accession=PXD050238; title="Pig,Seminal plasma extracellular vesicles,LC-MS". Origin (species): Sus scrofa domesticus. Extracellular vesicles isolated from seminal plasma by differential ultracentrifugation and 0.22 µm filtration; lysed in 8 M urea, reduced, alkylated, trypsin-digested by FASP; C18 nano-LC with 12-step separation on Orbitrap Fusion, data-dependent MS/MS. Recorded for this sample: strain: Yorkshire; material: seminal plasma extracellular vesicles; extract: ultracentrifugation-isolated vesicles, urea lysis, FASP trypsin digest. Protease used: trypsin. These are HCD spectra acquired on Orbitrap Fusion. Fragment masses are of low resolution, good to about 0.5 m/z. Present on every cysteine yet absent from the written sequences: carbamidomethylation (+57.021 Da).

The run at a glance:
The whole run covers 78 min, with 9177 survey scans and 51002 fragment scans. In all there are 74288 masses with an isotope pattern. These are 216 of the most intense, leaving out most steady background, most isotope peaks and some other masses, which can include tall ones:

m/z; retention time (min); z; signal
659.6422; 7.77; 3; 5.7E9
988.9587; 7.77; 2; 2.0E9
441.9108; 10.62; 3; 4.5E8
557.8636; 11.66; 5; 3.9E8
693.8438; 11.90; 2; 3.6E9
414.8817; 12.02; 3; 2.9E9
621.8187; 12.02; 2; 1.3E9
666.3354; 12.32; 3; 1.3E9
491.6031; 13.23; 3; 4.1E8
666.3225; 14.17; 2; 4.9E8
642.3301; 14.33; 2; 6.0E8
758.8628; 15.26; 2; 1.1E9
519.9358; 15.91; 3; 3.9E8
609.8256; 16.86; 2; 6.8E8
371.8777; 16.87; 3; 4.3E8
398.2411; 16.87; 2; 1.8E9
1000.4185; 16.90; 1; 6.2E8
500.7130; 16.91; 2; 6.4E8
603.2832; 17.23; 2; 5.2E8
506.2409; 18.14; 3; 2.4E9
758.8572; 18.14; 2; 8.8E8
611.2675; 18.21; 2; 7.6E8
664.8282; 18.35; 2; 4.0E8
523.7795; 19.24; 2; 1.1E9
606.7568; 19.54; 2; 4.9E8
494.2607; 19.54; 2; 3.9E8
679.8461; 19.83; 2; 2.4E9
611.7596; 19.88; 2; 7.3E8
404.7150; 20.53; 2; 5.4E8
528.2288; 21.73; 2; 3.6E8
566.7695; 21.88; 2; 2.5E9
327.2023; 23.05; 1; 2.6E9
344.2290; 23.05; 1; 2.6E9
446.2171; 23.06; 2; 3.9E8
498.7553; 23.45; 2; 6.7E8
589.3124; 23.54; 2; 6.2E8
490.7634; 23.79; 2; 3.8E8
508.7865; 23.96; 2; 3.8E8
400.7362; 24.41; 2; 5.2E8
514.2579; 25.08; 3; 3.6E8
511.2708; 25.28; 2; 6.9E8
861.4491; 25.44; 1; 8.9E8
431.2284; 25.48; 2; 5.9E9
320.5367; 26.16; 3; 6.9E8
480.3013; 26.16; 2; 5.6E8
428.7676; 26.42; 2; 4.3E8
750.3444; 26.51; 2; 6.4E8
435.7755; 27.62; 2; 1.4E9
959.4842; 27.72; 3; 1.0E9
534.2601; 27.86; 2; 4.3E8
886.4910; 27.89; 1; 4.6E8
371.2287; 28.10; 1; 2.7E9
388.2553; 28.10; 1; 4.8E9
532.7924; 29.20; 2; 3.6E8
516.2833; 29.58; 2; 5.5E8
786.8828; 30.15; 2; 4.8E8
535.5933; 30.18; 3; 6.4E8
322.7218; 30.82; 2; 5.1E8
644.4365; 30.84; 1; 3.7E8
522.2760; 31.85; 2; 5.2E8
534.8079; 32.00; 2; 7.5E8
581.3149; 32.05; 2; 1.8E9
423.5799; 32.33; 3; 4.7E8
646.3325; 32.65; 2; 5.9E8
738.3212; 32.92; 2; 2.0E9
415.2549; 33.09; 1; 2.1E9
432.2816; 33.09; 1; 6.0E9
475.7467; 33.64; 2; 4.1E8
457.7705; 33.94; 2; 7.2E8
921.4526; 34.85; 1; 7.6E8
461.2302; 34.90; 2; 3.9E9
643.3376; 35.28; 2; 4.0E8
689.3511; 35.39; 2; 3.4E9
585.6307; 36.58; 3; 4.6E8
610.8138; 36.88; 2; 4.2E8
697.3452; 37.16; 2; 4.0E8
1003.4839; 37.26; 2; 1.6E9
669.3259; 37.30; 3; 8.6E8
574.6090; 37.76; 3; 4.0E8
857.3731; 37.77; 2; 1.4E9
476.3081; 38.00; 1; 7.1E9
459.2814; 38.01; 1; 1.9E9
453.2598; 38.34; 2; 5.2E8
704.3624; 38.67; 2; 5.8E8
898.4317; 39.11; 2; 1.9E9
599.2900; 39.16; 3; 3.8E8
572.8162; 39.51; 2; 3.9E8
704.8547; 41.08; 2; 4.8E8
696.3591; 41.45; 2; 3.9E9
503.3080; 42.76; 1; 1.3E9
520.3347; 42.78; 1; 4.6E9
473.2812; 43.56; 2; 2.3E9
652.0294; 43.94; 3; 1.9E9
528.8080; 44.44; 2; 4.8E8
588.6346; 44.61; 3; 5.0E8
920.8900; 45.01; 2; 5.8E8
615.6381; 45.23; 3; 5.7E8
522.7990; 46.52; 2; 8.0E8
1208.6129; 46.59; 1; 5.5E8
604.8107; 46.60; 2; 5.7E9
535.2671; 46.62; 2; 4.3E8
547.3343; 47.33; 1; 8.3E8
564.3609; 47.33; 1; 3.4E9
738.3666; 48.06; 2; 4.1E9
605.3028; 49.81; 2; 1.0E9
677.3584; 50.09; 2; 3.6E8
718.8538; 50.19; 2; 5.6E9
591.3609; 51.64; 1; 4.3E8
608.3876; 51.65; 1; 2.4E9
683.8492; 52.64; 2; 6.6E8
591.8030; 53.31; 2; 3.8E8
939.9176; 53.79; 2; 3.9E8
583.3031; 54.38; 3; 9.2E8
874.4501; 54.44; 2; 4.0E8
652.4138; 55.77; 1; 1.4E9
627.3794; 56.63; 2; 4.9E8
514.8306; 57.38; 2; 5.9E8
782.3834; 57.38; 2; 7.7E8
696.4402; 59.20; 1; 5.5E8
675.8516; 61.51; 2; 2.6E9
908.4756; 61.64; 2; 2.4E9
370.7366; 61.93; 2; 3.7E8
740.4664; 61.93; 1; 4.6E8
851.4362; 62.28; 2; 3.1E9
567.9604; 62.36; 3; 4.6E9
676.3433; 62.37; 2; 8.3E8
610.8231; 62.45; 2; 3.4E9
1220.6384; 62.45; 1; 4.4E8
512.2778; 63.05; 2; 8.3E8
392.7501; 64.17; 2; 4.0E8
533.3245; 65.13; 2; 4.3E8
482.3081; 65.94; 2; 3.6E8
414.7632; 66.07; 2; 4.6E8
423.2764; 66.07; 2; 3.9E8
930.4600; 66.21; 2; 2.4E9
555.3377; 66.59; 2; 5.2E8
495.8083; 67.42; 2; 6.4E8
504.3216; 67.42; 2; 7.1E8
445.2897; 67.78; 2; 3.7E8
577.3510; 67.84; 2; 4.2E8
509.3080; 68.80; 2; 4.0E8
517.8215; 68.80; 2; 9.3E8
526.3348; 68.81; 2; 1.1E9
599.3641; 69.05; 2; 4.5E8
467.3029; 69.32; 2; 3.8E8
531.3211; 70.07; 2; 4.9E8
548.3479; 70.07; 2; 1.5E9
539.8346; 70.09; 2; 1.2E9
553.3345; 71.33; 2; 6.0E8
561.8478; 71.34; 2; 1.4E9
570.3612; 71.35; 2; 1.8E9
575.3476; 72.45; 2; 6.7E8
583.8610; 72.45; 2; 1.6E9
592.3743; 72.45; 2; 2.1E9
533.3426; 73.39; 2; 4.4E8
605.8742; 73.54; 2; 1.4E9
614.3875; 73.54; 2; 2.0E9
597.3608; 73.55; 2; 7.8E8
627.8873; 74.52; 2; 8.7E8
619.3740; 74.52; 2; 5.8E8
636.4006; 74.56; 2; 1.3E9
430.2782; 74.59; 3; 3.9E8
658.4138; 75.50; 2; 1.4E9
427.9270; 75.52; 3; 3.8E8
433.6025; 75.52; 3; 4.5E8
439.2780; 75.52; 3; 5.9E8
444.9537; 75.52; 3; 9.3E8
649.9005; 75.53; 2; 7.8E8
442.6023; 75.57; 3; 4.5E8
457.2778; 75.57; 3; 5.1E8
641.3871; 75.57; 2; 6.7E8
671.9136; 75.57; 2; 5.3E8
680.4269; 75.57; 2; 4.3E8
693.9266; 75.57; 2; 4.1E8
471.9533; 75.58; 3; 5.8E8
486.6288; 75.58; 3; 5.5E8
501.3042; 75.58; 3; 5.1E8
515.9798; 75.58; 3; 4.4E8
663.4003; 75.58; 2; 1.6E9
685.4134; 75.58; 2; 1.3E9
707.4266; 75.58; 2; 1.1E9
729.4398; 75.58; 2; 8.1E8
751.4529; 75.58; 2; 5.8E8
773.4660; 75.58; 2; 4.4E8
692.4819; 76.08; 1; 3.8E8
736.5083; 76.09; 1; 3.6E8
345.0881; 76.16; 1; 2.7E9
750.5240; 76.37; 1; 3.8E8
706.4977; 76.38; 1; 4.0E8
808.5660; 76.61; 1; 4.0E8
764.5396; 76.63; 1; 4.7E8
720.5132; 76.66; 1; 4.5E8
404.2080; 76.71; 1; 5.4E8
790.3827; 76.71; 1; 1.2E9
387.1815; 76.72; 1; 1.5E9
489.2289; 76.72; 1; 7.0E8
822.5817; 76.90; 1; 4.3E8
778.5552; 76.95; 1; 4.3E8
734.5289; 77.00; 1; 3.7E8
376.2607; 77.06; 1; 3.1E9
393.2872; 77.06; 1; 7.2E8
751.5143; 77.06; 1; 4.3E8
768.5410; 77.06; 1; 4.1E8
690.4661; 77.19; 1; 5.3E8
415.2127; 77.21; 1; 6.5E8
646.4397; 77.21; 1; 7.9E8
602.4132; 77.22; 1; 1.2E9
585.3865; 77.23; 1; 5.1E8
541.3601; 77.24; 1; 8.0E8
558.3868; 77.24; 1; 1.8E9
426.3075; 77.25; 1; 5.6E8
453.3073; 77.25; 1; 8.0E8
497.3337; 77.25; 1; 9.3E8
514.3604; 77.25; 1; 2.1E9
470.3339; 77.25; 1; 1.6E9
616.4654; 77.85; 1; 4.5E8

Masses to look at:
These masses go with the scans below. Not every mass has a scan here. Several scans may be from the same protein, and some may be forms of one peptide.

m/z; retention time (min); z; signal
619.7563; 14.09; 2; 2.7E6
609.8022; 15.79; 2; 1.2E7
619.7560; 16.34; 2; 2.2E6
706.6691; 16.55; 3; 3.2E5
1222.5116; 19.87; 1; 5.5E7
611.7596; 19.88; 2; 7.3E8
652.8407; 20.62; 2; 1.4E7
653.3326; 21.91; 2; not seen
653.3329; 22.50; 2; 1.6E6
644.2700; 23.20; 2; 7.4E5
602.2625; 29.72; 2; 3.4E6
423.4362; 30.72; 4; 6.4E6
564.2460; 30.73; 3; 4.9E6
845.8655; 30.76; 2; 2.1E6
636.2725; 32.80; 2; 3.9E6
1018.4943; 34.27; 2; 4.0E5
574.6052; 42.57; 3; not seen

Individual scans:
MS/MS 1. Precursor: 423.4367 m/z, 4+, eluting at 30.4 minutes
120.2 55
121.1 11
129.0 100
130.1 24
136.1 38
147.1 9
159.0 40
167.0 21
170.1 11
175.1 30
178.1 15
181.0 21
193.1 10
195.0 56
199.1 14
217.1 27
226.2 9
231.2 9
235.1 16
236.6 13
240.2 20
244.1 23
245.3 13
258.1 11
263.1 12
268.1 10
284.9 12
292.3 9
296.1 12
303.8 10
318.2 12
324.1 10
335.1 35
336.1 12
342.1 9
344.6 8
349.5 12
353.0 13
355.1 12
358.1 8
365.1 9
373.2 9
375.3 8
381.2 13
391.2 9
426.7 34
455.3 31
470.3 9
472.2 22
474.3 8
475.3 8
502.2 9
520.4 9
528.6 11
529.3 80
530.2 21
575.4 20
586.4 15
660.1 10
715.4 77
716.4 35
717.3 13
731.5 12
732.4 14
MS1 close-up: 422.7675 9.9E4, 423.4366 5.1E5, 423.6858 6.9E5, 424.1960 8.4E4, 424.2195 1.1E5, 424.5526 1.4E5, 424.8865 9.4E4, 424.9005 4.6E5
Peptide matches:
1. N[Deamidated]Q[Deamidated]KFDFGHWGHCR [0.95]
Ions assigned:
120.2 55 imm F
121.1 11 unknown
129.0 100 unknown
130.1 24 unknown
136.1 38 unknown
147.1 9 unknown
159.0 40 imm W
167.0 21 unknown
170.1 11 unknown
175.1 30 y1
178.1 15 unknown
181.0 21 unknown
193.1 10 unknown
195.0 56 unknown
199.1 14 unknown
217.1 27 a2
226.2 9 unknown
231.2 9 unknown
235.1 16 unknown
236.6 13 unknown
240.2 20 unknown
244.1 23 unknown
245.3 13 unknown
258.1 11 unknown
263.1 12 unknown
268.1 10 unknown
284.9 12 unknown
292.3 9 unknown
296.1 12 unknown
303.8 10 unknown
318.2 12 b5++ or y2-NH3
324.1 10 unknown
335.1 35 y2
336.1 12 unknown
342.1 9 unknown
344.6 8 unknown
349.5 12 unknown
353.0 13 unknown
355.1 12 b3-H2O
358.1 8 unknown
365.1 9 unknown
373.2 9 b3
375.3 8 unknown
381.2 13 unknown
391.2 9 unknown
426.7 34 y6++
455.3 31 y7++
470.3 9 unknown
472.2 22 y3
474.3 8 unknown
475.3 8 unknown
502.2 9 b4-H2O
520.4 9 unknown
528.6 11 unknown
529.3 80 y4
530.2 21 y4 isotope
575.4 20 unknown
586.4 15 y9++
660.1 10 y10++
715.4 77 y5
716.4 35 y5 isotope
717.3 13 unknown
731.5 12 unknown
732.4 14 unknown

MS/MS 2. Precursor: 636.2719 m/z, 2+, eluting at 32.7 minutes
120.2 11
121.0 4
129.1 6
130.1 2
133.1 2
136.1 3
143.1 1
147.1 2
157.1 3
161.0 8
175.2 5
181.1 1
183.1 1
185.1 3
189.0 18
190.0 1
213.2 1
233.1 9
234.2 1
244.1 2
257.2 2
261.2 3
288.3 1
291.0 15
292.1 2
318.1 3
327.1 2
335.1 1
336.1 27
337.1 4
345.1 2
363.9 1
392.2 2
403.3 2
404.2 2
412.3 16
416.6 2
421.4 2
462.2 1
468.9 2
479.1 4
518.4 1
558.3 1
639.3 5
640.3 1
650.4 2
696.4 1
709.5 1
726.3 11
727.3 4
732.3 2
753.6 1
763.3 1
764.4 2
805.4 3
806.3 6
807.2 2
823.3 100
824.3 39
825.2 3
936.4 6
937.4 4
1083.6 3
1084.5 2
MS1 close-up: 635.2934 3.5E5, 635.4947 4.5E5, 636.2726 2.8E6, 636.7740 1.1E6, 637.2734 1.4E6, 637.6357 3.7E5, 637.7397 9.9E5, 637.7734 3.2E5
Peptide matches:
1. GMFLPSCSGCR [0.99]
Ions assigned:
120.2 11 imm F
121.0 4 unknown
129.1 6 unknown
130.1 2 unknown
133.1 2 unknown
136.1 3 unknown
143.1 1 unknown
147.1 2 unknown
157.1 3 y1-H2O
161.0 8 a2
175.2 5 y1
181.1 1 unknown
183.1 1 unknown
185.1 3 unknown
189.0 18 b2
190.0 1 unknown
213.2 1 unknown
233.1 9 unknown
234.2 1 unknown
244.1 2 unknown
257.2 2 unknown
261.2 3 unknown
288.3 1 unknown
291.0 15 unknown
292.1 2 unknown
318.1 3 unknown
327.1 2 unknown
335.1 1 unknown
336.1 27 b3
337.1 4 unknown
345.1 2 unknown
363.9 1 unknown
392.2 2 y3
403.3 2 y7-H2O++
404.2 2 unknown
412.3 16 y7++
416.6 2 unknown
421.4 2 unknown
462.2 1 unknown
468.9 2 unknown
479.1 4 y4
518.4 1 unknown
558.3 1 unknown
639.3 5 y5
640.3 1 y5 isotope
650.4 2 unknown
696.4 1 unknown
709.5 1 unknown
726.3 11 y6
727.3 4 y6 isotope
732.3 2 unknown
753.6 1 unknown
763.3 1 unknown
764.4 2 unknown
805.4 3 y7-H2O
806.3 6 y7-NH3
807.2 2 y7-NH3 isotope
823.3 100 y7
824.3 39 y7 isotope
825.2 3 unknown
936.4 6 y8
937.4 4 b9
1083.6 3 y9
1084.5 2 y9 isotope

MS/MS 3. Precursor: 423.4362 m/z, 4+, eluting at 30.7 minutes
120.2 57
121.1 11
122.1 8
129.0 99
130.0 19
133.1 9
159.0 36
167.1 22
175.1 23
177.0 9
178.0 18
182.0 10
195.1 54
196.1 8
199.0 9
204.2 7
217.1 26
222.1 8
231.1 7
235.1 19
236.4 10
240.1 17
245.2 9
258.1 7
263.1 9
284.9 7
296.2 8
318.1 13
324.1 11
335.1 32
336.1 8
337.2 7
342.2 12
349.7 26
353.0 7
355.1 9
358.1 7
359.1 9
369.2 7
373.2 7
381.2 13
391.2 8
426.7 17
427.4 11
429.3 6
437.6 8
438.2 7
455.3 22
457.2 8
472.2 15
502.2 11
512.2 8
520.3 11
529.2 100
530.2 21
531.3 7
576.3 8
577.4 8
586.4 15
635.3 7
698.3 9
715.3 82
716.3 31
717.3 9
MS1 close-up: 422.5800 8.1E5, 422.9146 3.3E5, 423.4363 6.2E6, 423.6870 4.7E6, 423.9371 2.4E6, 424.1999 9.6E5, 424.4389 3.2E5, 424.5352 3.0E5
The same precursor as scan 1 and at about the same time. The peaks in common include scan 1's y1, y2, y3, y4, y5, y6++, y7++ and y9++.
Peptide matches:
1. N[Deamidated]Q[Deamidated]KFDFGHWGHCR [0.98]
Ions assigned:
120.2 57 imm F
121.1 11 unknown
122.1 8 unknown
129.0 99 unknown
130.0 19 unknown
133.1 9 unknown
159.0 36 imm W
167.1 22 unknown
175.1 23 y1
177.0 9 unknown
178.0 18 unknown
182.0 10 unknown
195.1 54 unknown
196.1 8 unknown
199.0 9 unknown
204.2 7 unknown
217.1 26 a2
222.1 8 unknown
231.1 7 unknown
235.1 19 unknown
236.4 10 unknown
240.1 17 unknown
245.2 9 unknown
258.1 7 unknown
263.1 9 unknown
284.9 7 unknown
296.2 8 unknown
318.1 13 y2-NH3 or b5++
324.1 11 unknown
335.1 32 y2
336.1 8 unknown
337.2 7 unknown
342.2 12 unknown
349.7 26 unknown
353.0 7 unknown
355.1 9 b3-H2O
358.1 7 unknown
359.1 9 unknown
369.2 7 unknown
373.2 7 b3
381.2 13 unknown
391.2 8 unknown
426.7 17 y6++
427.4 11 unknown
429.3 6 unknown
437.6 8 unknown
438.2 7 unknown
455.3 22 y7++
457.2 8 unknown
472.2 15 y3
502.2 11 b4-H2O
512.2 8 y4-NH3
520.3 11 unknown
529.2 100 y4
530.2 21 y4 isotope
531.3 7 unknown
576.3 8 unknown
577.4 8 unknown
586.4 15 y9++
635.3 7 b5
698.3 9 y5-NH3
715.3 82 y5
716.3 31 y5 isotope
717.3 9 unknown

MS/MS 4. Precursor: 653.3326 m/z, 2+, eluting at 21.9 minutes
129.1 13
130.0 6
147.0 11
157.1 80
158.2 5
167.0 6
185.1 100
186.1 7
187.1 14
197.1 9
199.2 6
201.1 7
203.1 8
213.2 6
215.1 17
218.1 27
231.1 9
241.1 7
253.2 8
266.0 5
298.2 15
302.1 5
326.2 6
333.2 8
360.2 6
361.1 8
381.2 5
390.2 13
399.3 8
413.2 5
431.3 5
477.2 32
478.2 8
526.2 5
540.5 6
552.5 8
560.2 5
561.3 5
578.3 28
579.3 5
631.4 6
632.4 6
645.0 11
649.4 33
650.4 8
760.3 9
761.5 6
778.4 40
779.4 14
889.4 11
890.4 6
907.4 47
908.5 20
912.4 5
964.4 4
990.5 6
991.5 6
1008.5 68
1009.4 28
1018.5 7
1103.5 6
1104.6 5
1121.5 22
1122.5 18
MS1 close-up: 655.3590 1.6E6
Peptide matches:
1. ALLTEEATSGN[Deamidated]AK [0.99]
Ions assigned:
129.1 13 y1-H2O
130.0 6 unknown
147.0 11 y1
157.1 80 a2
158.2 5 unknown
167.0 6 unknown
185.1 100 b2
186.1 7 unknown
187.1 14 unknown
197.1 9 unknown
199.2 6 unknown
201.1 7 y2-NH3
203.1 8 unknown
213.2 6 unknown
215.1 17 unknown
218.1 27 y2
231.1 9 unknown
241.1 7 unknown
253.2 8 unknown
266.0 5 unknown
298.2 15 b3
302.1 5 unknown
326.2 6 unknown
333.2 8 y3
360.2 6 unknown
361.1 8 unknown
381.2 5 b4-H2O
390.2 13 y4
399.3 8 b4
413.2 5 unknown
431.3 5 unknown
477.2 32 y5
478.2 8 y5 isotope
526.2 5 unknown
540.5 6 unknown
552.5 8 unknown
560.2 5 unknown
561.3 5 unknown
578.3 28 y6
579.3 5 y6 isotope
631.4 6 y7-H2O
632.4 6 unknown
645.0 11 unknown
649.4 33 y7
650.4 8 y7 isotope
760.3 9 y8-H2O
761.5 6 y8-H2O isotope
778.4 40 y8
779.4 14 y8 isotope
889.4 11 y9-H2O
890.4 6 unknown
907.4 47 y9
908.5 20 y9 isotope
912.4 5 unknown
964.4 4 unknown
990.5 6 y10-H2O
991.5 6 y10-NH3
1008.5 68 y10
1009.4 28 y10 isotope
1018.5 7 unknown
1103.5 6 y11-H2O
1104.6 5 unknown
1121.5 22 y11
1122.5 18 y11 isotope

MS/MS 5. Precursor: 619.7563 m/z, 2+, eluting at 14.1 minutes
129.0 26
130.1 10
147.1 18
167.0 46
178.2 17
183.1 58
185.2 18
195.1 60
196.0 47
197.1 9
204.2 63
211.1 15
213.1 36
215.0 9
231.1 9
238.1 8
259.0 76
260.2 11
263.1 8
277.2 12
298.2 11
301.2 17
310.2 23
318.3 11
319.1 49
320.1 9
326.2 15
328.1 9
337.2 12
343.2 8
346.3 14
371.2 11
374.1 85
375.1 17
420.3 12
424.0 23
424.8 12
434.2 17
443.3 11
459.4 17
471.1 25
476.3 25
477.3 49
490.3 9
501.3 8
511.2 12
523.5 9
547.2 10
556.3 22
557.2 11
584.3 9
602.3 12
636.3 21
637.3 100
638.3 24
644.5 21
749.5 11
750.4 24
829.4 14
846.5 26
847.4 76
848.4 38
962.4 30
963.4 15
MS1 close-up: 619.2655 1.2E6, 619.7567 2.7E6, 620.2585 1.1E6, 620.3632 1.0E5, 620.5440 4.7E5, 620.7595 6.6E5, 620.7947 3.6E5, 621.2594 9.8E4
Peptide matches:
1. Q[Deamidated]M[Oxidation]DPICGTN[Deamidated]GK [0.99]
Ions assigned:
129.0 26 unknown
130.1 10 unknown
147.1 18 y1
167.0 46 unknown
178.2 17 unknown
183.1 58 unknown
185.2 18 unknown
195.1 60 unknown
196.0 47 unknown
197.1 9 unknown
204.2 63 y2
211.1 15 unknown
213.1 36 unknown
215.0 9 unknown
231.1 9 unknown
238.1 8 unknown
259.0 76 unknown
260.2 11 unknown
263.1 8 unknown
277.2 12 b2
298.2 11 unknown
301.2 17 y3-H2O
310.2 23 unknown
318.3 11 unknown
319.1 49 y3
320.1 9 unknown
326.2 15 unknown
328.1 9 unknown
337.2 12 unknown
343.2 8 unknown
346.3 14 unknown
371.2 11 unknown
374.1 85 b3-H2O
375.1 17 unknown
420.3 12 y4
424.0 23 unknown
424.8 12 unknown
434.2 17 unknown
443.3 11 unknown
459.4 17 unknown
471.1 25 b4-H2O
476.3 25 unknown
477.3 49 y5
490.3 9 unknown
501.3 8 unknown
511.2 12 unknown
523.5 9 unknown
547.2 10 unknown
556.3 22 unknown
557.2 11 unknown
584.3 9 b5-H2O
602.3 12 b5
636.3 21 unknown
637.3 100 y6
638.3 24 y6 isotope
644.5 21 unknown
749.5 11 unknown
750.4 24 y7
829.4 14 y8-H2O
846.5 26 unknown
847.4 76 y8
848.4 38 y8 isotope
962.4 30 y9
963.4 15 y9 isotope

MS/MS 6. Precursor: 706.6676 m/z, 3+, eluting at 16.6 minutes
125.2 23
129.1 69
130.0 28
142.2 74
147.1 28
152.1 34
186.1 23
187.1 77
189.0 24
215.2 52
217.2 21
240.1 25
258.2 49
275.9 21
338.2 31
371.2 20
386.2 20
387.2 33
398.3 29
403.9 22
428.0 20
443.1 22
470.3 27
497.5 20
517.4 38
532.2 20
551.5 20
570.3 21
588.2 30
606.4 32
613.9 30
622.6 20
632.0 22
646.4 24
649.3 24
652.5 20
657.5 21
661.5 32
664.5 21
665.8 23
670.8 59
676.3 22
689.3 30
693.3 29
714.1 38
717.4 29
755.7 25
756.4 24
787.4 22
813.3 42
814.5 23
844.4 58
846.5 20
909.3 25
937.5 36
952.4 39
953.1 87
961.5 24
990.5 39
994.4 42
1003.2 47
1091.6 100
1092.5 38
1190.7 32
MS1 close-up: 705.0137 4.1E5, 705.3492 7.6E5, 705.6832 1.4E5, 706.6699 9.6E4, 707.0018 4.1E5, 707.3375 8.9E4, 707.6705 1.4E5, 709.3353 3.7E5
Peptide matches:
1. LTSESSEGHVTGSEAELQEK [0.99]
Ions assigned:
125.2 23 unknown
129.1 69 y1-H2O
130.0 28 unknown
142.2 74 unknown
147.1 28 y1
152.1 34 unknown
186.1 23 unknown
187.1 77 a2
189.0 24 unknown
215.2 52 b2
217.2 21 unknown
240.1 25 unknown
258.2 49 unknown
275.9 21 unknown
338.2 31 unknown
371.2 20 unknown
386.2 20 y3-H2O
387.2 33 unknown
398.3 29 unknown
403.9 22 unknown
428.0 20 unknown
443.1 22 unknown
470.3 27 unknown
497.5 20 unknown
517.4 38 y4
532.2 20 unknown
551.5 20 unknown
570.3 21 unknown
588.2 30 unknown
606.4 32 y17+++
613.9 30 unknown
622.6 20 unknown
632.0 22 unknown
646.4 24 y5
649.3 24 unknown
652.5 20 unknown
657.5 21 unknown
661.5 32 unknown
664.5 21 y12++
665.8 23 unknown
670.8 59 unknown
676.3 22 unknown
689.3 30 unknown
693.3 29 unknown
714.1 38 unknown
717.4 29 y6
755.7 25 unknown
756.4 24 unknown
787.4 22 unknown
813.3 42 unknown
814.5 23 unknown
844.4 58 y16++
846.5 20 y7
909.3 25 y17++
937.5 36 unknown
952.4 39 y18++
953.1 87 unknown
961.5 24 unknown
990.5 39 y9
994.4 42 unknown
1003.2 47 y19++
1091.6 100 y10
1092.5 38 y10 isotope
1190.7 32 y11

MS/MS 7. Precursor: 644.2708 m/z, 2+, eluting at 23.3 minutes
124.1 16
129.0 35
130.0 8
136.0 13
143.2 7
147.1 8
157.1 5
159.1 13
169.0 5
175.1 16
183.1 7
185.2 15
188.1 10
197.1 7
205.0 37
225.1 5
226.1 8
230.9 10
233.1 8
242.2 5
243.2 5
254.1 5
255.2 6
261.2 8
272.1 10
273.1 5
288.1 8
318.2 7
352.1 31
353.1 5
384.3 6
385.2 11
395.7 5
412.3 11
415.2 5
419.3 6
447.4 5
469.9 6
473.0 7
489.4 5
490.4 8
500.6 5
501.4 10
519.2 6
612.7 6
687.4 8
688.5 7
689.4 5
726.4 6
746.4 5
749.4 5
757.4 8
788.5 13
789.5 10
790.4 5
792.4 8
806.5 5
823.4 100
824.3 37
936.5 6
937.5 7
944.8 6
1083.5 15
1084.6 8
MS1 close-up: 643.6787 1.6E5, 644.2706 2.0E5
Compared with scan 2, this peptide measures about 16.00 Da heavier. Shared peaks include that scan's y1, y6, y7, y7++, y8 and y9. Shifted by that mass: that scan's b2 to 205.0, b3 to 352.1.
Peptide matches:
1. GM[Oxidation]FLPSCSGCR [0.99]
Ions assigned:
124.1 16 unknown
129.0 35 unknown
130.0 8 unknown
136.0 13 unknown
143.2 7 unknown
147.1 8 unknown
157.1 5 y1-H2O
159.1 13 unknown
169.0 5 unknown
175.1 16 y1
183.1 7 unknown
185.2 15 unknown
188.1 10 unknown
197.1 7 unknown
205.0 37 b2
225.1 5 unknown
226.1 8 unknown
230.9 10 unknown
233.1 8 unknown
242.2 5 unknown
243.2 5 unknown
254.1 5 unknown
255.2 6 unknown
261.2 8 unknown
272.1 10 unknown
273.1 5 unknown
288.1 8 unknown
318.2 7 y2-NH3
352.1 31 b3
353.1 5 b3 isotope
384.3 6 unknown
385.2 11 unknown
395.7 5 unknown
412.3 11 y7++
415.2 5 unknown
419.3 6 unknown
447.4 5 unknown
469.9 6 unknown
473.0 7 unknown
489.4 5 unknown
490.4 8 unknown
500.6 5 unknown
501.4 10 unknown
519.2 6 unknown
612.7 6 unknown
687.4 8 unknown
688.5 7 unknown
689.4 5 unknown
726.4 6 y6
746.4 5 unknown
749.4 5 unknown
757.4 8 unknown
788.5 13 unknown
789.5 10 unknown
790.4 5 unknown
792.4 8 unknown
806.5 5 unknown
823.4 100 y7
824.3 37 y7 isotope
936.5 6 y8
937.5 7 unknown
944.8 6 unknown
1083.5 15 y9
1084.6 8 y9 isotope

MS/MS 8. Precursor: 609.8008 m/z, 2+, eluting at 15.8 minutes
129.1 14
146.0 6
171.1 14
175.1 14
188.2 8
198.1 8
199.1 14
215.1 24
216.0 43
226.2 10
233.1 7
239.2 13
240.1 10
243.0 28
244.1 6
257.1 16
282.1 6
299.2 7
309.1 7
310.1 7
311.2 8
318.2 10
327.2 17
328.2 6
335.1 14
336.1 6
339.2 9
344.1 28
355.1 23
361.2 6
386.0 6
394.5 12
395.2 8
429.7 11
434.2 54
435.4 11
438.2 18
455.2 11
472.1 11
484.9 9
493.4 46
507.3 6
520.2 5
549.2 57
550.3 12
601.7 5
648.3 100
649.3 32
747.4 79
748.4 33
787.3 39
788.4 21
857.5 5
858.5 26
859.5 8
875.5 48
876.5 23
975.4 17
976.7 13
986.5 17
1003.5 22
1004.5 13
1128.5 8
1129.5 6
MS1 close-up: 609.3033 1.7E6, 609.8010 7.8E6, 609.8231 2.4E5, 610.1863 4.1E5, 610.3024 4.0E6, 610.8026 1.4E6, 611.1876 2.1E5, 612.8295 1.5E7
Peptide matches:
1. TNQQVVDVCR [0.99]
Ions assigned:
129.1 14 unknown
146.0 6 unknown
171.1 14 unknown
175.1 14 y1
188.2 8 a2
198.1 8 b2-H2O
199.1 14 b2-NH3
215.1 24 unknown
216.0 43 b2
226.2 10 unknown
233.1 7 unknown
239.2 13 unknown
240.1 10 unknown
243.0 28 unknown
244.1 6 unknown
257.1 16 unknown
282.1 6 unknown
299.2 7 unknown
309.1 7 unknown
310.1 7 unknown
311.2 8 unknown
318.2 10 unknown
327.2 17 b3-NH3
328.2 6 unknown
335.1 14 y2
336.1 6 unknown
339.2 9 unknown
344.1 28 b3
355.1 23 unknown
361.2 6 unknown
386.0 6 unknown
394.5 12 unknown
395.2 8 unknown
429.7 11 unknown
434.2 54 y3
435.4 11 y3 isotope
438.2 18 y7++
455.2 11 b4-NH3
472.1 11 b4
484.9 9 unknown
493.4 46 y8-H2O++
507.3 6 unknown
520.2 5 unknown
549.2 57 y4
550.3 12 y4 isotope
601.7 5 unknown
648.3 100 y5
649.3 32 y5 isotope
747.4 79 y6
748.4 33 y6 isotope
787.3 39 unknown
788.4 21 unknown
857.5 5 y7-H2O
858.5 26 unknown
859.5 8 unknown
875.5 48 y7
876.5 23 y7 isotope
975.4 17 unknown
976.7 13 unknown
986.5 17 y8-NH3
1003.5 22 y8
1004.5 13 y8 isotope
1128.5 8 unknown
1129.5 6 unknown

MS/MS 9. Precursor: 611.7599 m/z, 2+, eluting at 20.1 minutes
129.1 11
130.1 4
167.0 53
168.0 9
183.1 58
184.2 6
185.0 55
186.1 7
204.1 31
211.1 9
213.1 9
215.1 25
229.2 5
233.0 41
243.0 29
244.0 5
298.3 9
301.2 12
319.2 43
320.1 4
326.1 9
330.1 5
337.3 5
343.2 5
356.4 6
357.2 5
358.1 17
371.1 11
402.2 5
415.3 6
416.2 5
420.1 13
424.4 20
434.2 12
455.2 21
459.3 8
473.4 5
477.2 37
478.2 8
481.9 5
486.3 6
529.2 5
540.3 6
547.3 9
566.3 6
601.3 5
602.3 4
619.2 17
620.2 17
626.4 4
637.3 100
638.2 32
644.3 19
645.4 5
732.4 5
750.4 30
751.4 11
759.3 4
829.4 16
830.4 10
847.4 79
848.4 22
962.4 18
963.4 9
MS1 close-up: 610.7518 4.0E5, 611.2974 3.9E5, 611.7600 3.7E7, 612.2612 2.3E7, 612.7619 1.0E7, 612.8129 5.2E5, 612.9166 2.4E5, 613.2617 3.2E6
Compared with scan 5, the neutral mass is about 15.99 Da lighter. The peaks in common include scan 5's y2, y3, y4, y5, y6, y7, y8 and y9.
Peptide matches:
1. Q[Deamidated]MDPICGTN[Deamidated]GK [0.99]
Ions assigned:
129.1 11 y1-H2O
130.1 4 unknown
167.0 53 unknown
168.0 9 unknown
183.1 58 unknown
184.2 6 unknown
185.0 55 unknown
186.1 7 unknown
204.1 31 y2
211.1 9 unknown
213.1 9 unknown
215.1 25 unknown
229.2 5 unknown
233.0 41 a2
243.0 29 b2-H2O
244.0 5 unknown
298.3 9 unknown
301.2 12 y3-H2O
319.2 43 y3
320.1 4 unknown
326.1 9 unknown
330.1 5 unknown
337.3 5 unknown
343.2 5 unknown
356.4 6 unknown
357.2 5 unknown
358.1 17 b3-H2O
371.1 11 unknown
402.2 5 y4-H2O
415.3 6 unknown
416.2 5 unknown
420.1 13 y4
424.4 20 y8++
434.2 12 unknown
455.2 21 b4-H2O
459.3 8 y5-H2O
473.4 5 unknown
477.2 37 y5
478.2 8 y5 isotope
481.9 5 y9++
486.3 6 unknown
529.2 5 unknown
540.3 6 unknown
547.3 9 y10++
566.3 6 unknown
601.3 5 unknown
602.3 4 unknown
619.2 17 y6-H2O
620.2 17 unknown
626.4 4 unknown
637.3 100 y6
638.2 32 y6 isotope
644.3 19 unknown
645.4 5 unknown
732.4 5 y7-H2O
750.4 30 y7
751.4 11 y7 isotope
759.3 4 unknown
829.4 16 y8-H2O
830.4 10 unknown
847.4 79 y8
848.4 22 y8 isotope
962.4 18 y9
963.4 9 y9 isotope

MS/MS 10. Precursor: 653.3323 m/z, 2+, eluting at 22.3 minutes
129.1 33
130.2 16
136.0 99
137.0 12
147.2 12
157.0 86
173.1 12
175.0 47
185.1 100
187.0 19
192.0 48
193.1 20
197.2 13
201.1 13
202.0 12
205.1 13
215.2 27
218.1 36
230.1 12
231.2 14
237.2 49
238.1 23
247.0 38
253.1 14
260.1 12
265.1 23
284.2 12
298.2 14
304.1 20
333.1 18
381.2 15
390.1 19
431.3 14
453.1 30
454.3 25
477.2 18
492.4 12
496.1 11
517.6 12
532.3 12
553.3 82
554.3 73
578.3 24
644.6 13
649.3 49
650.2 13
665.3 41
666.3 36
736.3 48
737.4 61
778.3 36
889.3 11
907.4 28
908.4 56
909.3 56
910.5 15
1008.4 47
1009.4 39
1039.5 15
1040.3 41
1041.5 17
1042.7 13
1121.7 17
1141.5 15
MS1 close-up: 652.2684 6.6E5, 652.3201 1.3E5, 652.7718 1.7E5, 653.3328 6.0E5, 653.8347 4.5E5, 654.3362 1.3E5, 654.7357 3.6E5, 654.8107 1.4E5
The same precursor as scan 4 and at about the same time. Shared peaks include that scan's y3, y4, y5, y6, y7, y8, y9 and y10.
Peptide matches:
1. ALLTEEATSGN[Deamidated]AK [0.98]
Ions assigned:
129.1 33 y1-H2O
130.2 16 unknown
136.0 99 unknown
137.0 12 unknown
147.2 12 y1
157.0 86 a2
173.1 12 unknown
175.0 47 unknown
185.1 100 b2
187.0 19 unknown
192.0 48 unknown
193.1 20 unknown
197.2 13 unknown
201.1 13 y2-NH3
202.0 12 unknown
205.1 13 unknown
215.2 27 unknown
218.1 36 y2
230.1 12 unknown
231.2 14 unknown
237.2 49 unknown
238.1 23 unknown
247.0 38 unknown
253.1 14 unknown
260.1 12 unknown
265.1 23 unknown
284.2 12 unknown
298.2 14 b3
304.1 20 unknown
333.1 18 y3
381.2 15 b4-H2O
390.1 19 y4
431.3 14 unknown
453.1 30 unknown
454.3 25 unknown
477.2 18 y5
492.4 12 unknown
496.1 11 unknown
517.6 12 unknown
532.3 12 unknown
553.3 82 unknown
554.3 73 unknown
578.3 24 y6
644.6 13 unknown
649.3 49 y7
650.2 13 y7 isotope
665.3 41 unknown
666.3 36 unknown
736.3 48 unknown
737.4 61 unknown
778.3 36 y8
889.3 11 y9-H2O
907.4 28 y9
908.4 56 unknown
909.3 56 unknown
910.5 15 unknown
1008.4 47 y10
1009.4 39 y10 isotope
1039.5 15 unknown
1040.3 41 unknown
1041.5 17 unknown
1042.7 13 unknown
1121.7 17 unknown
1141.5 15 b12-H2O

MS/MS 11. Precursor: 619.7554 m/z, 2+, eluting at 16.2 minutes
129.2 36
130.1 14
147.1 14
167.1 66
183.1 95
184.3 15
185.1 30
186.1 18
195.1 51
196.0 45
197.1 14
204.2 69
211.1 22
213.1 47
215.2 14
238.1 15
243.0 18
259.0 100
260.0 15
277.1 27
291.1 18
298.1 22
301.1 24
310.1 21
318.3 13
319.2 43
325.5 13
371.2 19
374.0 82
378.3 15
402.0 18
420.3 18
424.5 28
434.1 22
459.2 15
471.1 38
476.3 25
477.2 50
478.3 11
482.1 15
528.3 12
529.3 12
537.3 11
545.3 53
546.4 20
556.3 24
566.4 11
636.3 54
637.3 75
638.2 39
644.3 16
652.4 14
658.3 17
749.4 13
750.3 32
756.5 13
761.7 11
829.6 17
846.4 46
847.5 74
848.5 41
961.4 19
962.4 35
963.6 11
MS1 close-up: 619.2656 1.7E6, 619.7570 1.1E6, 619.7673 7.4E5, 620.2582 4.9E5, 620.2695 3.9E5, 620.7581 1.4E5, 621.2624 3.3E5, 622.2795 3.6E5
The same precursor as scan 5, but 2 min later. The peaks in common include scan 5's y2, y3, y4, y5, y6, y7, y8 and y9.
Peptide matches:
1. Q[Deamidated]M[Oxidation]DPICGTN[Deamidated]GK [0.99]
Ions assigned:
129.2 36 y1-H2O
130.1 14 unknown
147.1 14 y1
167.1 66 unknown
183.1 95 unknown
184.3 15 unknown
185.1 30 unknown
186.1 18 unknown
195.1 51 unknown
196.0 45 unknown
197.1 14 unknown
204.2 69 y2
211.1 22 unknown
213.1 47 unknown
215.2 14 unknown
238.1 15 unknown
243.0 18 unknown
259.0 100 b2-H2O
260.0 15 unknown
277.1 27 b2
291.1 18 unknown
298.1 22 unknown
301.1 24 y3-H2O
310.1 21 unknown
318.3 13 unknown
319.2 43 y3
325.5 13 unknown
371.2 19 unknown
374.0 82 b3-H2O
378.3 15 unknown
402.0 18 unknown
420.3 18 y4
424.5 28 y8++
434.1 22 unknown
459.2 15 y5-H2O
471.1 38 b4-H2O
476.3 25 unknown
477.2 50 y5
478.3 11 y5 isotope
482.1 15 unknown
528.3 12 unknown
529.3 12 unknown
537.3 11 unknown
545.3 53 unknown
546.4 20 unknown
556.3 24 unknown
566.4 11 unknown
636.3 54 unknown
637.3 75 y6
638.2 39 y6 isotope
644.3 16 unknown
652.4 14 unknown
658.3 17 unknown
749.4 13 unknown
750.3 32 y7
756.5 13 unknown
761.7 11 unknown
829.6 17 unknown
846.4 46 unknown
847.5 74 y8
848.5 41 y8 isotope
961.4 19 unknown
962.4 35 y9
963.6 11 unknown

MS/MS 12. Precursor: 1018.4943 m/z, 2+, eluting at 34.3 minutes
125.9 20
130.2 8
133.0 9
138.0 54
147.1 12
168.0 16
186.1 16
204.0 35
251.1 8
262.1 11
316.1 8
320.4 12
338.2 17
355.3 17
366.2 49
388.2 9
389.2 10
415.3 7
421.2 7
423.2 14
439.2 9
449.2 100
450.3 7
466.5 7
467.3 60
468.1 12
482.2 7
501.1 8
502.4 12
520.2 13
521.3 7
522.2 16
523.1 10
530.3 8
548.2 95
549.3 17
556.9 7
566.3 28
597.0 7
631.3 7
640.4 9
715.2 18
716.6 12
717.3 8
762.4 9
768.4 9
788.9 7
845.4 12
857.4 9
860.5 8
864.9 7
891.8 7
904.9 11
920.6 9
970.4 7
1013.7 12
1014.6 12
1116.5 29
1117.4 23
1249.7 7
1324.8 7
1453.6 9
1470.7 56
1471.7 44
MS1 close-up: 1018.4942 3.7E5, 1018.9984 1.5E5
Peptide matches:
1. [Acetyl]-SVHTVPEQPAGEMENQIK [0.99]
Ions assigned:
125.9 20 unknown
130.2 8 unknown
133.0 9 unknown
138.0 54 unknown
147.1 12 y1
168.0 16 unknown
186.1 16 unknown
204.0 35 unknown
251.1 8 unknown
262.1 11 unknown
316.1 8 unknown
320.4 12 unknown
338.2 17 a3
355.3 17 unknown
366.2 49 b3
388.2 9 y3
389.2 10 unknown
415.3 7 unknown
421.2 7 unknown
423.2 14 unknown
439.2 9 a4
449.2 100 b4-H2O
450.3 7 b4-H2O isotope
466.5 7 unknown
467.3 60 b4
468.1 12 b4 isotope
482.2 7 unknown
501.1 8 unknown
502.4 12 y4
520.2 13 unknown
521.3 7 unknown
522.2 16 unknown
523.1 10 unknown
530.3 8 unknown
548.2 95 b5-H2O
549.3 17 b5-H2O isotope
556.9 7 unknown
566.3 28 b5
597.0 7 unknown
631.3 7 y5
640.4 9 unknown
715.2 18 unknown
716.6 12 unknown
717.3 8 unknown
762.4 9 y6
768.4 9 unknown
788.9 7 unknown
845.4 12 unknown
857.4 9 unknown
860.5 8 unknown
864.9 7 unknown
891.8 7 unknown
904.9 11 unknown
920.6 9 b8
970.4 7 unknown
1013.7 12 unknown
1014.6 12 unknown
1116.5 29 y10
1117.4 23 y10 isotope
1249.7 7 unknown
1324.8 7 unknown
1453.6 9 y13-NH3
1470.7 56 y13
1471.7 44 y13 isotope

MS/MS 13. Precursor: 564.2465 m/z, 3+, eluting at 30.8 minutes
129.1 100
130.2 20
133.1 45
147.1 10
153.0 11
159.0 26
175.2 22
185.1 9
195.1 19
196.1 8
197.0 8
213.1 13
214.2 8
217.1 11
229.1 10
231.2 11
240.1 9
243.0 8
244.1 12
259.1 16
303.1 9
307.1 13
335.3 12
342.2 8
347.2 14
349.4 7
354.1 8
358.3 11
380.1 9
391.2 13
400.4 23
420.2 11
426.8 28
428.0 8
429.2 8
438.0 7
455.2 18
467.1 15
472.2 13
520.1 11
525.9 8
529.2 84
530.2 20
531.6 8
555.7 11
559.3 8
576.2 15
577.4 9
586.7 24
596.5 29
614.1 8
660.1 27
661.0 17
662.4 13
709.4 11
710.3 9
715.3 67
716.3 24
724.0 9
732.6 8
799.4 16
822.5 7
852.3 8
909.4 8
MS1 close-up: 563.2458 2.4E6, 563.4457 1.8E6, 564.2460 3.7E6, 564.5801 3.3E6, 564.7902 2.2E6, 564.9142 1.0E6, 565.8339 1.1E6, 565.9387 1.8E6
Peptide matches:
1. N[Deamidated]Q[Deamidated]KFDFGHWGHCR [0.45]
Ions assigned:
129.1 100 unknown
130.2 20 unknown
133.1 45 unknown
147.1 10 unknown
153.0 11 unknown
159.0 26 imm W
175.2 22 y1
185.1 9 unknown
195.1 19 unknown
196.1 8 unknown
197.0 8 unknown
213.1 13 unknown
214.2 8 unknown
217.1 11 a2
229.1 10 unknown
231.2 11 unknown
240.1 9 unknown
243.0 8 unknown
244.1 12 unknown
259.1 16 unknown
303.1 9 unknown
307.1 13 unknown
335.3 12 y2
342.2 8 unknown
347.2 14 unknown
349.4 7 unknown
354.1 8 unknown
358.3 11 y5++
380.1 9 unknown
391.2 13 unknown
400.4 23 unknown
420.2 11 b7++
426.8 28 y6++
428.0 8 unknown
429.2 8 unknown
438.0 7 unknown
455.2 18 y7++ or y3-NH3
467.1 15 unknown
472.2 13 y3
520.1 11 unknown
525.9 8 unknown
529.2 84 y4 or y8++
530.2 20 unknown
531.6 8 unknown
555.7 11 unknown
559.3 8 unknown
576.2 15 unknown
577.4 9 unknown
586.7 24 unknown
596.5 29 unknown
614.1 8 unknown
660.1 27 y10++
661.0 17 unknown
662.4 13 unknown
709.4 11 unknown
710.3 9 unknown
715.3 67 y5
716.3 24 y5 isotope
724.0 9 y11++
732.6 8 unknown
799.4 16 unknown
822.5 7 unknown
852.3 8 y6
909.4 8 y7

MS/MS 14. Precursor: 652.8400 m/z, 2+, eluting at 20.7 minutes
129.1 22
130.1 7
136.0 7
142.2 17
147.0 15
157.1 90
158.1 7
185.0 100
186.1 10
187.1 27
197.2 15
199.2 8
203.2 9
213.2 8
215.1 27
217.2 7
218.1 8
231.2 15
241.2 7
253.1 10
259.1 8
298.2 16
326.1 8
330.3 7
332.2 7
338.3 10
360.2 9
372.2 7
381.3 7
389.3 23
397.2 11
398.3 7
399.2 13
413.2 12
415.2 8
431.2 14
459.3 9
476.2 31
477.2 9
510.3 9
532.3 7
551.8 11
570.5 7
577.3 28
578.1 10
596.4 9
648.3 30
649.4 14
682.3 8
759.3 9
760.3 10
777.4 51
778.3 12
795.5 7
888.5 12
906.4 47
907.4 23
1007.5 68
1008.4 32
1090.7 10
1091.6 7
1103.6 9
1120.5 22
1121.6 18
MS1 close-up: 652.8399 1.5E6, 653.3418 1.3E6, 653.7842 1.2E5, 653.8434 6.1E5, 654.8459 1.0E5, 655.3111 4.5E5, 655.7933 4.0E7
Compared with scan 10, this peptide measures about 0.98 Da lighter. The peaks in common include that scan's b2, b3, y1 and y2.
Peptide matches:
1. ALLTEEATSGNAK [0.99]
Ions assigned:
129.1 22 y1-H2O
130.1 7 unknown
136.0 7 unknown
142.2 17 unknown
147.0 15 y1
157.1 90 a2
158.1 7 unknown
185.0 100 b2
186.1 10 unknown
187.1 27 unknown
197.2 15 unknown
199.2 8 unknown
203.2 9 unknown
213.2 8 unknown
215.1 27 unknown
217.2 7 unknown
218.1 8 y2
231.2 15 unknown
241.2 7 unknown
253.1 10 unknown
259.1 8 unknown
298.2 16 b3
326.1 8 unknown
330.3 7 unknown
332.2 7 y3
338.3 10 unknown
360.2 9 unknown
372.2 7 y4-NH3
381.3 7 b4-H2O
389.3 23 y4 or y8++
397.2 11 unknown
398.3 7 unknown
399.2 13 b4
413.2 12 unknown
415.2 8 unknown
431.2 14 unknown
459.3 9 unknown
476.2 31 y5
477.2 9 y5 isotope
510.3 9 b5-H2O
532.3 7 unknown
551.8 11 unknown
570.5 7 unknown
577.3 28 y6
578.1 10 y6 isotope
596.4 9 unknown
648.3 30 y7
649.4 14 y7 isotope
682.3 8 unknown
759.3 9 y8-H2O
760.3 10 y8-NH3
777.4 51 y8
778.3 12 y8 isotope
795.5 7 unknown
888.5 12 a9 or y9-H2O
906.4 47 y9
907.4 23 y9 isotope
1007.5 68 y10
1008.4 32 y10 isotope
1090.7 10 unknown
1091.6 7 unknown
1103.6 9 unknown
1120.5 22 y11
1121.6 18 y11 isotope

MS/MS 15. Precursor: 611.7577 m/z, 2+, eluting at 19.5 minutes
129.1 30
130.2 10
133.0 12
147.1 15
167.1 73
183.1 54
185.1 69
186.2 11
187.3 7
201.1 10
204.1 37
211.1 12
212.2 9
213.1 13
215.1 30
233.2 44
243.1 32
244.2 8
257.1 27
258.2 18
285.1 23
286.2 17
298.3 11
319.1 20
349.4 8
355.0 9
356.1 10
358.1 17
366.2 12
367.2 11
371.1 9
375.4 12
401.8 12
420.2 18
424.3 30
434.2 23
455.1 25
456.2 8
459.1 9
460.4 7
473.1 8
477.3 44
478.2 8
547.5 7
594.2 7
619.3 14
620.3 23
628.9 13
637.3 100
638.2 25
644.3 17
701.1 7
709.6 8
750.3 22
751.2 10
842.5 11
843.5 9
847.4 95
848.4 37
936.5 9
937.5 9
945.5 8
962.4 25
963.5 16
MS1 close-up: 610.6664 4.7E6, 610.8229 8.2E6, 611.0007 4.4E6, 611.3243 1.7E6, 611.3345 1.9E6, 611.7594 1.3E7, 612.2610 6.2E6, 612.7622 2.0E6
Same precursor as scan 9. The peaks in common include scan 9's y4, y5, y6, y7, y8, y8++, y9 and y10++.
Peptide matches:
1. Q[Deamidated]MDPICGTN[Deamidated]GK [0.98]
Ions assigned:
129.1 30 y1-H2O
130.2 10 unknown
133.0 12 unknown
147.1 15 y1
167.1 73 unknown
183.1 54 unknown
185.1 69 unknown
186.2 11 unknown
187.3 7 unknown
201.1 10 unknown
204.1 37 y2
211.1 12 unknown
212.2 9 unknown
213.1 13 unknown
215.1 30 unknown
233.2 44 a2
243.1 32 b2-H2O
244.2 8 unknown
257.1 27 unknown
258.2 18 unknown
285.1 23 unknown
286.2 17 unknown
298.3 11 unknown
319.1 20 y3
349.4 8 unknown
355.0 9 unknown
356.1 10 unknown
358.1 17 b3-H2O
366.2 12 unknown
367.2 11 unknown
371.1 9 unknown
375.4 12 unknown
401.8 12 unknown
420.2 18 y4
424.3 30 y8++
434.2 23 unknown
455.1 25 b4-H2O
456.2 8 unknown
459.1 9 unknown
460.4 7 unknown
473.1 8 b4
477.3 44 y5
478.2 8 y5 isotope
547.5 7 y10++
594.2 7 unknown
619.3 14 unknown
620.3 23 unknown
628.9 13 unknown
637.3 100 y6
638.2 25 y6 isotope
644.3 17 unknown
701.1 7 unknown
709.6 8 unknown
750.3 22 y7
751.2 10 y7 isotope
842.5 11 unknown
843.5 9 unknown
847.4 95 y8
848.4 37 y8 isotope
936.5 9 unknown
937.5 9 unknown
945.5 8 y9-NH3
962.4 25 y9
963.5 16 y9 isotope

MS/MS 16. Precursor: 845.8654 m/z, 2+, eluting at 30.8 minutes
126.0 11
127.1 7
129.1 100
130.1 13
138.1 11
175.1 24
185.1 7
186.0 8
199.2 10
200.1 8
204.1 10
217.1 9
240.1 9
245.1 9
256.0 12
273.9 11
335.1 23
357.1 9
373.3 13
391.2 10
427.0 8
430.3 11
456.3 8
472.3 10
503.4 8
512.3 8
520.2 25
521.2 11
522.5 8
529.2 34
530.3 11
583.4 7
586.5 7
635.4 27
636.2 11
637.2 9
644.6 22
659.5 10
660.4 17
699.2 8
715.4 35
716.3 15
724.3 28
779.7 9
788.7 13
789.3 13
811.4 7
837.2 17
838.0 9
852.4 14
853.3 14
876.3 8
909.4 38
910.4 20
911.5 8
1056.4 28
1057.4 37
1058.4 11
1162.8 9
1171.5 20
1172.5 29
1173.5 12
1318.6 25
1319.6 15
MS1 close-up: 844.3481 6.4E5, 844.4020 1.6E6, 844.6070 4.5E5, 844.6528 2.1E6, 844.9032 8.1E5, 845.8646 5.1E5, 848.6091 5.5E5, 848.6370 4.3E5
Same neutral mass as scan 3, at another charge and at about the same time. Recurring here: that scan's b3, b5, y1, y2, y3, y4, y5 and y9++.
Peptide matches:
1. N[Deamidated]Q[Deamidated]KFDFGHWGHCR [0.98]
Ions assigned:
126.0 11 unknown
127.1 7 unknown
129.1 100 unknown
130.1 13 unknown
138.1 11 unknown
175.1 24 y1
185.1 7 unknown
186.0 8 unknown
199.2 10 unknown
200.1 8 unknown
204.1 10 unknown
217.1 9 a2
240.1 9 unknown
245.1 9 b2
256.0 12 unknown
273.9 11 unknown
335.1 23 y2
357.1 9 unknown
373.3 13 b3
391.2 10 unknown
427.0 8 unknown
430.3 11 unknown
456.3 8 unknown
472.3 10 y3
503.4 8 b4-NH3
512.3 8 y4-NH3
520.2 25 b4
521.2 11 b4 isotope
522.5 8 unknown
529.2 34 y4
530.3 11 y4 isotope
583.4 7 unknown
586.5 7 y9++
635.4 27 b5
636.2 11 unknown
637.2 9 unknown
644.6 22 unknown
659.5 10 unknown
660.4 17 unknown
699.2 8 unknown
715.4 35 y5
716.3 15 y5 isotope
724.3 28 unknown
779.7 9 unknown
788.7 13 unknown
789.3 13 unknown
811.4 7 a7
837.2 17 unknown
838.0 9 unknown
852.4 14 y6
853.3 14 unknown
876.3 8 unknown
909.4 38 y7
910.4 20 y7 isotope
911.5 8 unknown
1056.4 28 y8
1057.4 37 unknown
1058.4 11 unknown
1162.8 9 unknown
1171.5 20 y9
1172.5 29 unknown
1173.5 12 unknown
1318.6 25 y10
1319.6 15 y10 isotope

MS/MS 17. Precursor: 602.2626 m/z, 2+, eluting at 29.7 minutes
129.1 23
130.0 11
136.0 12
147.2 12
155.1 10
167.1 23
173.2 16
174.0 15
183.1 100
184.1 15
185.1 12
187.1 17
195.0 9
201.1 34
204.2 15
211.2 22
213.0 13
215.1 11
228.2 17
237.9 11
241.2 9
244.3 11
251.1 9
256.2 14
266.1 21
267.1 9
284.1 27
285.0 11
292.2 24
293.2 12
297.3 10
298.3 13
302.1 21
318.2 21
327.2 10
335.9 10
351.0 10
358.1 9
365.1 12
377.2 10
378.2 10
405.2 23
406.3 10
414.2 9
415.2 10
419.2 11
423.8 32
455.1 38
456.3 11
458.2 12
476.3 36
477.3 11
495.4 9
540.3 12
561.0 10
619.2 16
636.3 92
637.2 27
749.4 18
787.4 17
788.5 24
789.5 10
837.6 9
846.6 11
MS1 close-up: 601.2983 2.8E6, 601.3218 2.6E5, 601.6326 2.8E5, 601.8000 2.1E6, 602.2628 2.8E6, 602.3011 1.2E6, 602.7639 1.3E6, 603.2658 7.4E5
Against scan 15, the neutral mass is about 18.99 Da lighter. Shared peaks include that scan's y1, y2 and y8++.
Peptide matches:
1. [Gln->pyro-Glu]-QMDPICGTNGK [0.99]
Ions assigned:
129.1 23 unknown
130.0 11 unknown
136.0 12 unknown
147.2 12 y1
155.1 10 unknown
167.1 23 unknown
173.2 16 unknown
174.0 15 unknown
183.1 100 unknown
184.1 15 unknown
185.1 12 unknown
187.1 17 y2-NH3
195.0 9 unknown
201.1 34 unknown
204.2 15 y2
211.2 22 unknown
213.0 13 unknown
215.1 11 a2
228.2 17 unknown
237.9 11 unknown
241.2 9 unknown
244.3 11 unknown
251.1 9 unknown
256.2 14 unknown
266.1 21 unknown
267.1 9 unknown
284.1 27 unknown
285.0 11 unknown
292.2 24 unknown
293.2 12 unknown
297.3 10 unknown
298.3 13 unknown
302.1 21 unknown
318.2 21 y3
327.2 10 unknown
335.9 10 unknown
351.0 10 unknown
358.1 9 b3
365.1 12 unknown
377.2 10 unknown
378.2 10 unknown
405.2 23 unknown
406.3 10 unknown
414.2 9 unknown
415.2 10 unknown
419.2 11 y4
423.8 32 y8++
455.1 38 b4
456.3 11 b4 isotope
458.2 12 unknown
476.3 36 y5
477.3 11 y5 isotope
495.4 9 unknown
540.3 12 unknown
561.0 10 unknown
619.2 16 unknown
636.3 92 y6
637.2 27 y6 isotope
749.4 18 y7
787.4 17 unknown
788.5 24 unknown
789.5 10 unknown
837.6 9 unknown
846.6 11 y8

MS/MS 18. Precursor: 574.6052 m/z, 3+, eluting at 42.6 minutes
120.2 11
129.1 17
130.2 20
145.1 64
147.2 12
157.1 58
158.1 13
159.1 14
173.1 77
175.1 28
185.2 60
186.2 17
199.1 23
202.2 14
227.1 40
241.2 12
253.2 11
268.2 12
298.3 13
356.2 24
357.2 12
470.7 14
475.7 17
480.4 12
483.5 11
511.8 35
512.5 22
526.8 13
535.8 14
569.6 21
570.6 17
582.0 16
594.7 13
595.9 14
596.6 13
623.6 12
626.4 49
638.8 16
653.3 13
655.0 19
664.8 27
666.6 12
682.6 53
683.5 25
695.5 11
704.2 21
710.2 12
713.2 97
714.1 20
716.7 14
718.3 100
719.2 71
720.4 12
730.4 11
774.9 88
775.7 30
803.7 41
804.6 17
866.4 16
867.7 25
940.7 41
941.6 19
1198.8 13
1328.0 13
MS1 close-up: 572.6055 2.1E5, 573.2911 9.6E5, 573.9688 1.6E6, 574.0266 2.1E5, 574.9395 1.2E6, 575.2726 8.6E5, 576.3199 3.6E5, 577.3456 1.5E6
Peptide matches:
1. IAIPEEEHSCFSFR [0.98]
Ions assigned:
120.2 11 imm F
129.1 17 unknown
130.2 20 unknown
145.1 64 unknown
147.2 12 unknown
157.1 58 a2 or y1-H2O
158.1 13 unknown
159.1 14 unknown
173.1 77 unknown
175.1 28 y1
185.2 60 b2
186.2 17 unknown
199.1 23 unknown
202.2 14 unknown
227.1 40 unknown
241.2 12 unknown
253.2 11 unknown
268.2 12 unknown
298.3 13 b3
356.2 24 unknown
357.2 12 unknown
470.7 14 y7++
475.7 17 unknown
480.4 12 unknown
483.5 11 unknown
511.8 35 unknown
512.5 22 unknown
526.8 13 unknown
535.8 14 unknown
569.6 21 unknown
570.6 17 unknown
582.0 16 unknown
594.7 13 unknown
595.9 14 unknown
596.6 13 unknown
623.6 12 unknown
626.4 49 unknown
638.8 16 unknown
653.3 13 b6
655.0 19 unknown
664.8 27 y10++
666.6 12 unknown
682.6 53 unknown
683.5 25 unknown
695.5 11 unknown
704.2 21 unknown
710.2 12 unknown
713.2 97 y11++
714.1 20 unknown
716.7 14 y5
718.3 100 unknown
719.2 71 unknown
720.4 12 unknown
730.4 11 unknown
774.9 88 unknown
775.7 30 unknown
803.7 41 y6
804.6 17 y6 isotope
866.4 16 unknown
867.7 25 unknown
940.7 41 y7
941.6 19 y7 isotope
1198.8 13 unknown
1328.0 13 unknown

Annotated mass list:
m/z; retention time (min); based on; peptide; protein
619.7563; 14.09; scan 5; Q[Deamidated]M[Oxidation]DPICGTN[Deamidated]GK; Seminal plasma acrosin inhibitor A1 (P00999)
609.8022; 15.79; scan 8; TNQQVVDVCR; SLC11A2
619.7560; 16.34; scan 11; Q[Deamidated]M[Oxidation]DPICGTN[Deamidated]GK; Seminal plasma acrosin inhibitor A1 (P00999)
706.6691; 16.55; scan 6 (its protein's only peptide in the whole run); LTSESSEGHVTGSEAELQEK; ERBB3 (rests on one peptide)
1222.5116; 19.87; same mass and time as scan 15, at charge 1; Q[Deamidated]MDPICGTN[Deamidated]GK; Seminal plasma acrosin inhibitor A1 (P00999)
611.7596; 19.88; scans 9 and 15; Q[Deamidated]MDPICGTN[Deamidated]GK; Seminal plasma acrosin inhibitor A1 (P00999)
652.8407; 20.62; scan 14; ALLTEEATSGNAK; SLC11A2
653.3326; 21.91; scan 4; ALLTEEATSGN[Deamidated]AK; SLC11A2
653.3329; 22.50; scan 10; ALLTEEATSGN[Deamidated]AK; SLC11A2
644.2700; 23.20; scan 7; GM[Oxidation]FLPSCSGCR; SLC11A2
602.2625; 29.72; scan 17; [Gln->pyro-Glu]-QMDPICGTNGK; Seminal plasma acrosin inhibitor A1 (P00999)
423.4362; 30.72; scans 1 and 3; N[Deamidated]Q[Deamidated]KFDFGHWGHCR; Seminal plasma acrosin inhibitor A1 (P00999)
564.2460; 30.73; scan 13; N[Deamidated]Q[Deamidated]KFDFGHWGHCR (only a guess); Seminal plasma acrosin inhibitor A1 (P00999), if the peptide is right
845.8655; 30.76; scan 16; N[Deamidated]Q[Deamidated]KFDFGHWGHCR; Seminal plasma acrosin inhibitor A1 (P00999)
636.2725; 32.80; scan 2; GMFLPSCSGCR; SLC11A2
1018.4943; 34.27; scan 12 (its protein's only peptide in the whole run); [Acetyl]-SVHTVPEQPAGEMENQIK; PLSCR4 (rests on one peptide)
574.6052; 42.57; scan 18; IAIPEEEHSCFSFR; SLC11A2

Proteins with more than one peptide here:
- Scans 1, 3, 5, 9, 11, 15, 16 and 17: 2 peptides of Seminal plasma acrosin inhibitor A1 (P00999). These scans cover residues 20-30 and 46-58 of its 65 residues. Scan 13 may belong here too.
- Scans 2, 4, 7, 8, 10, 14 and 18: 4 peptides of Solute carrier family 11 (Proton-coupled divalent metal ion transporter), member 2 (SLC11A2, A0A0B8S011). These scans cover residues 56-69, 240-250, 327-336 and 550-562 of its 562 residues.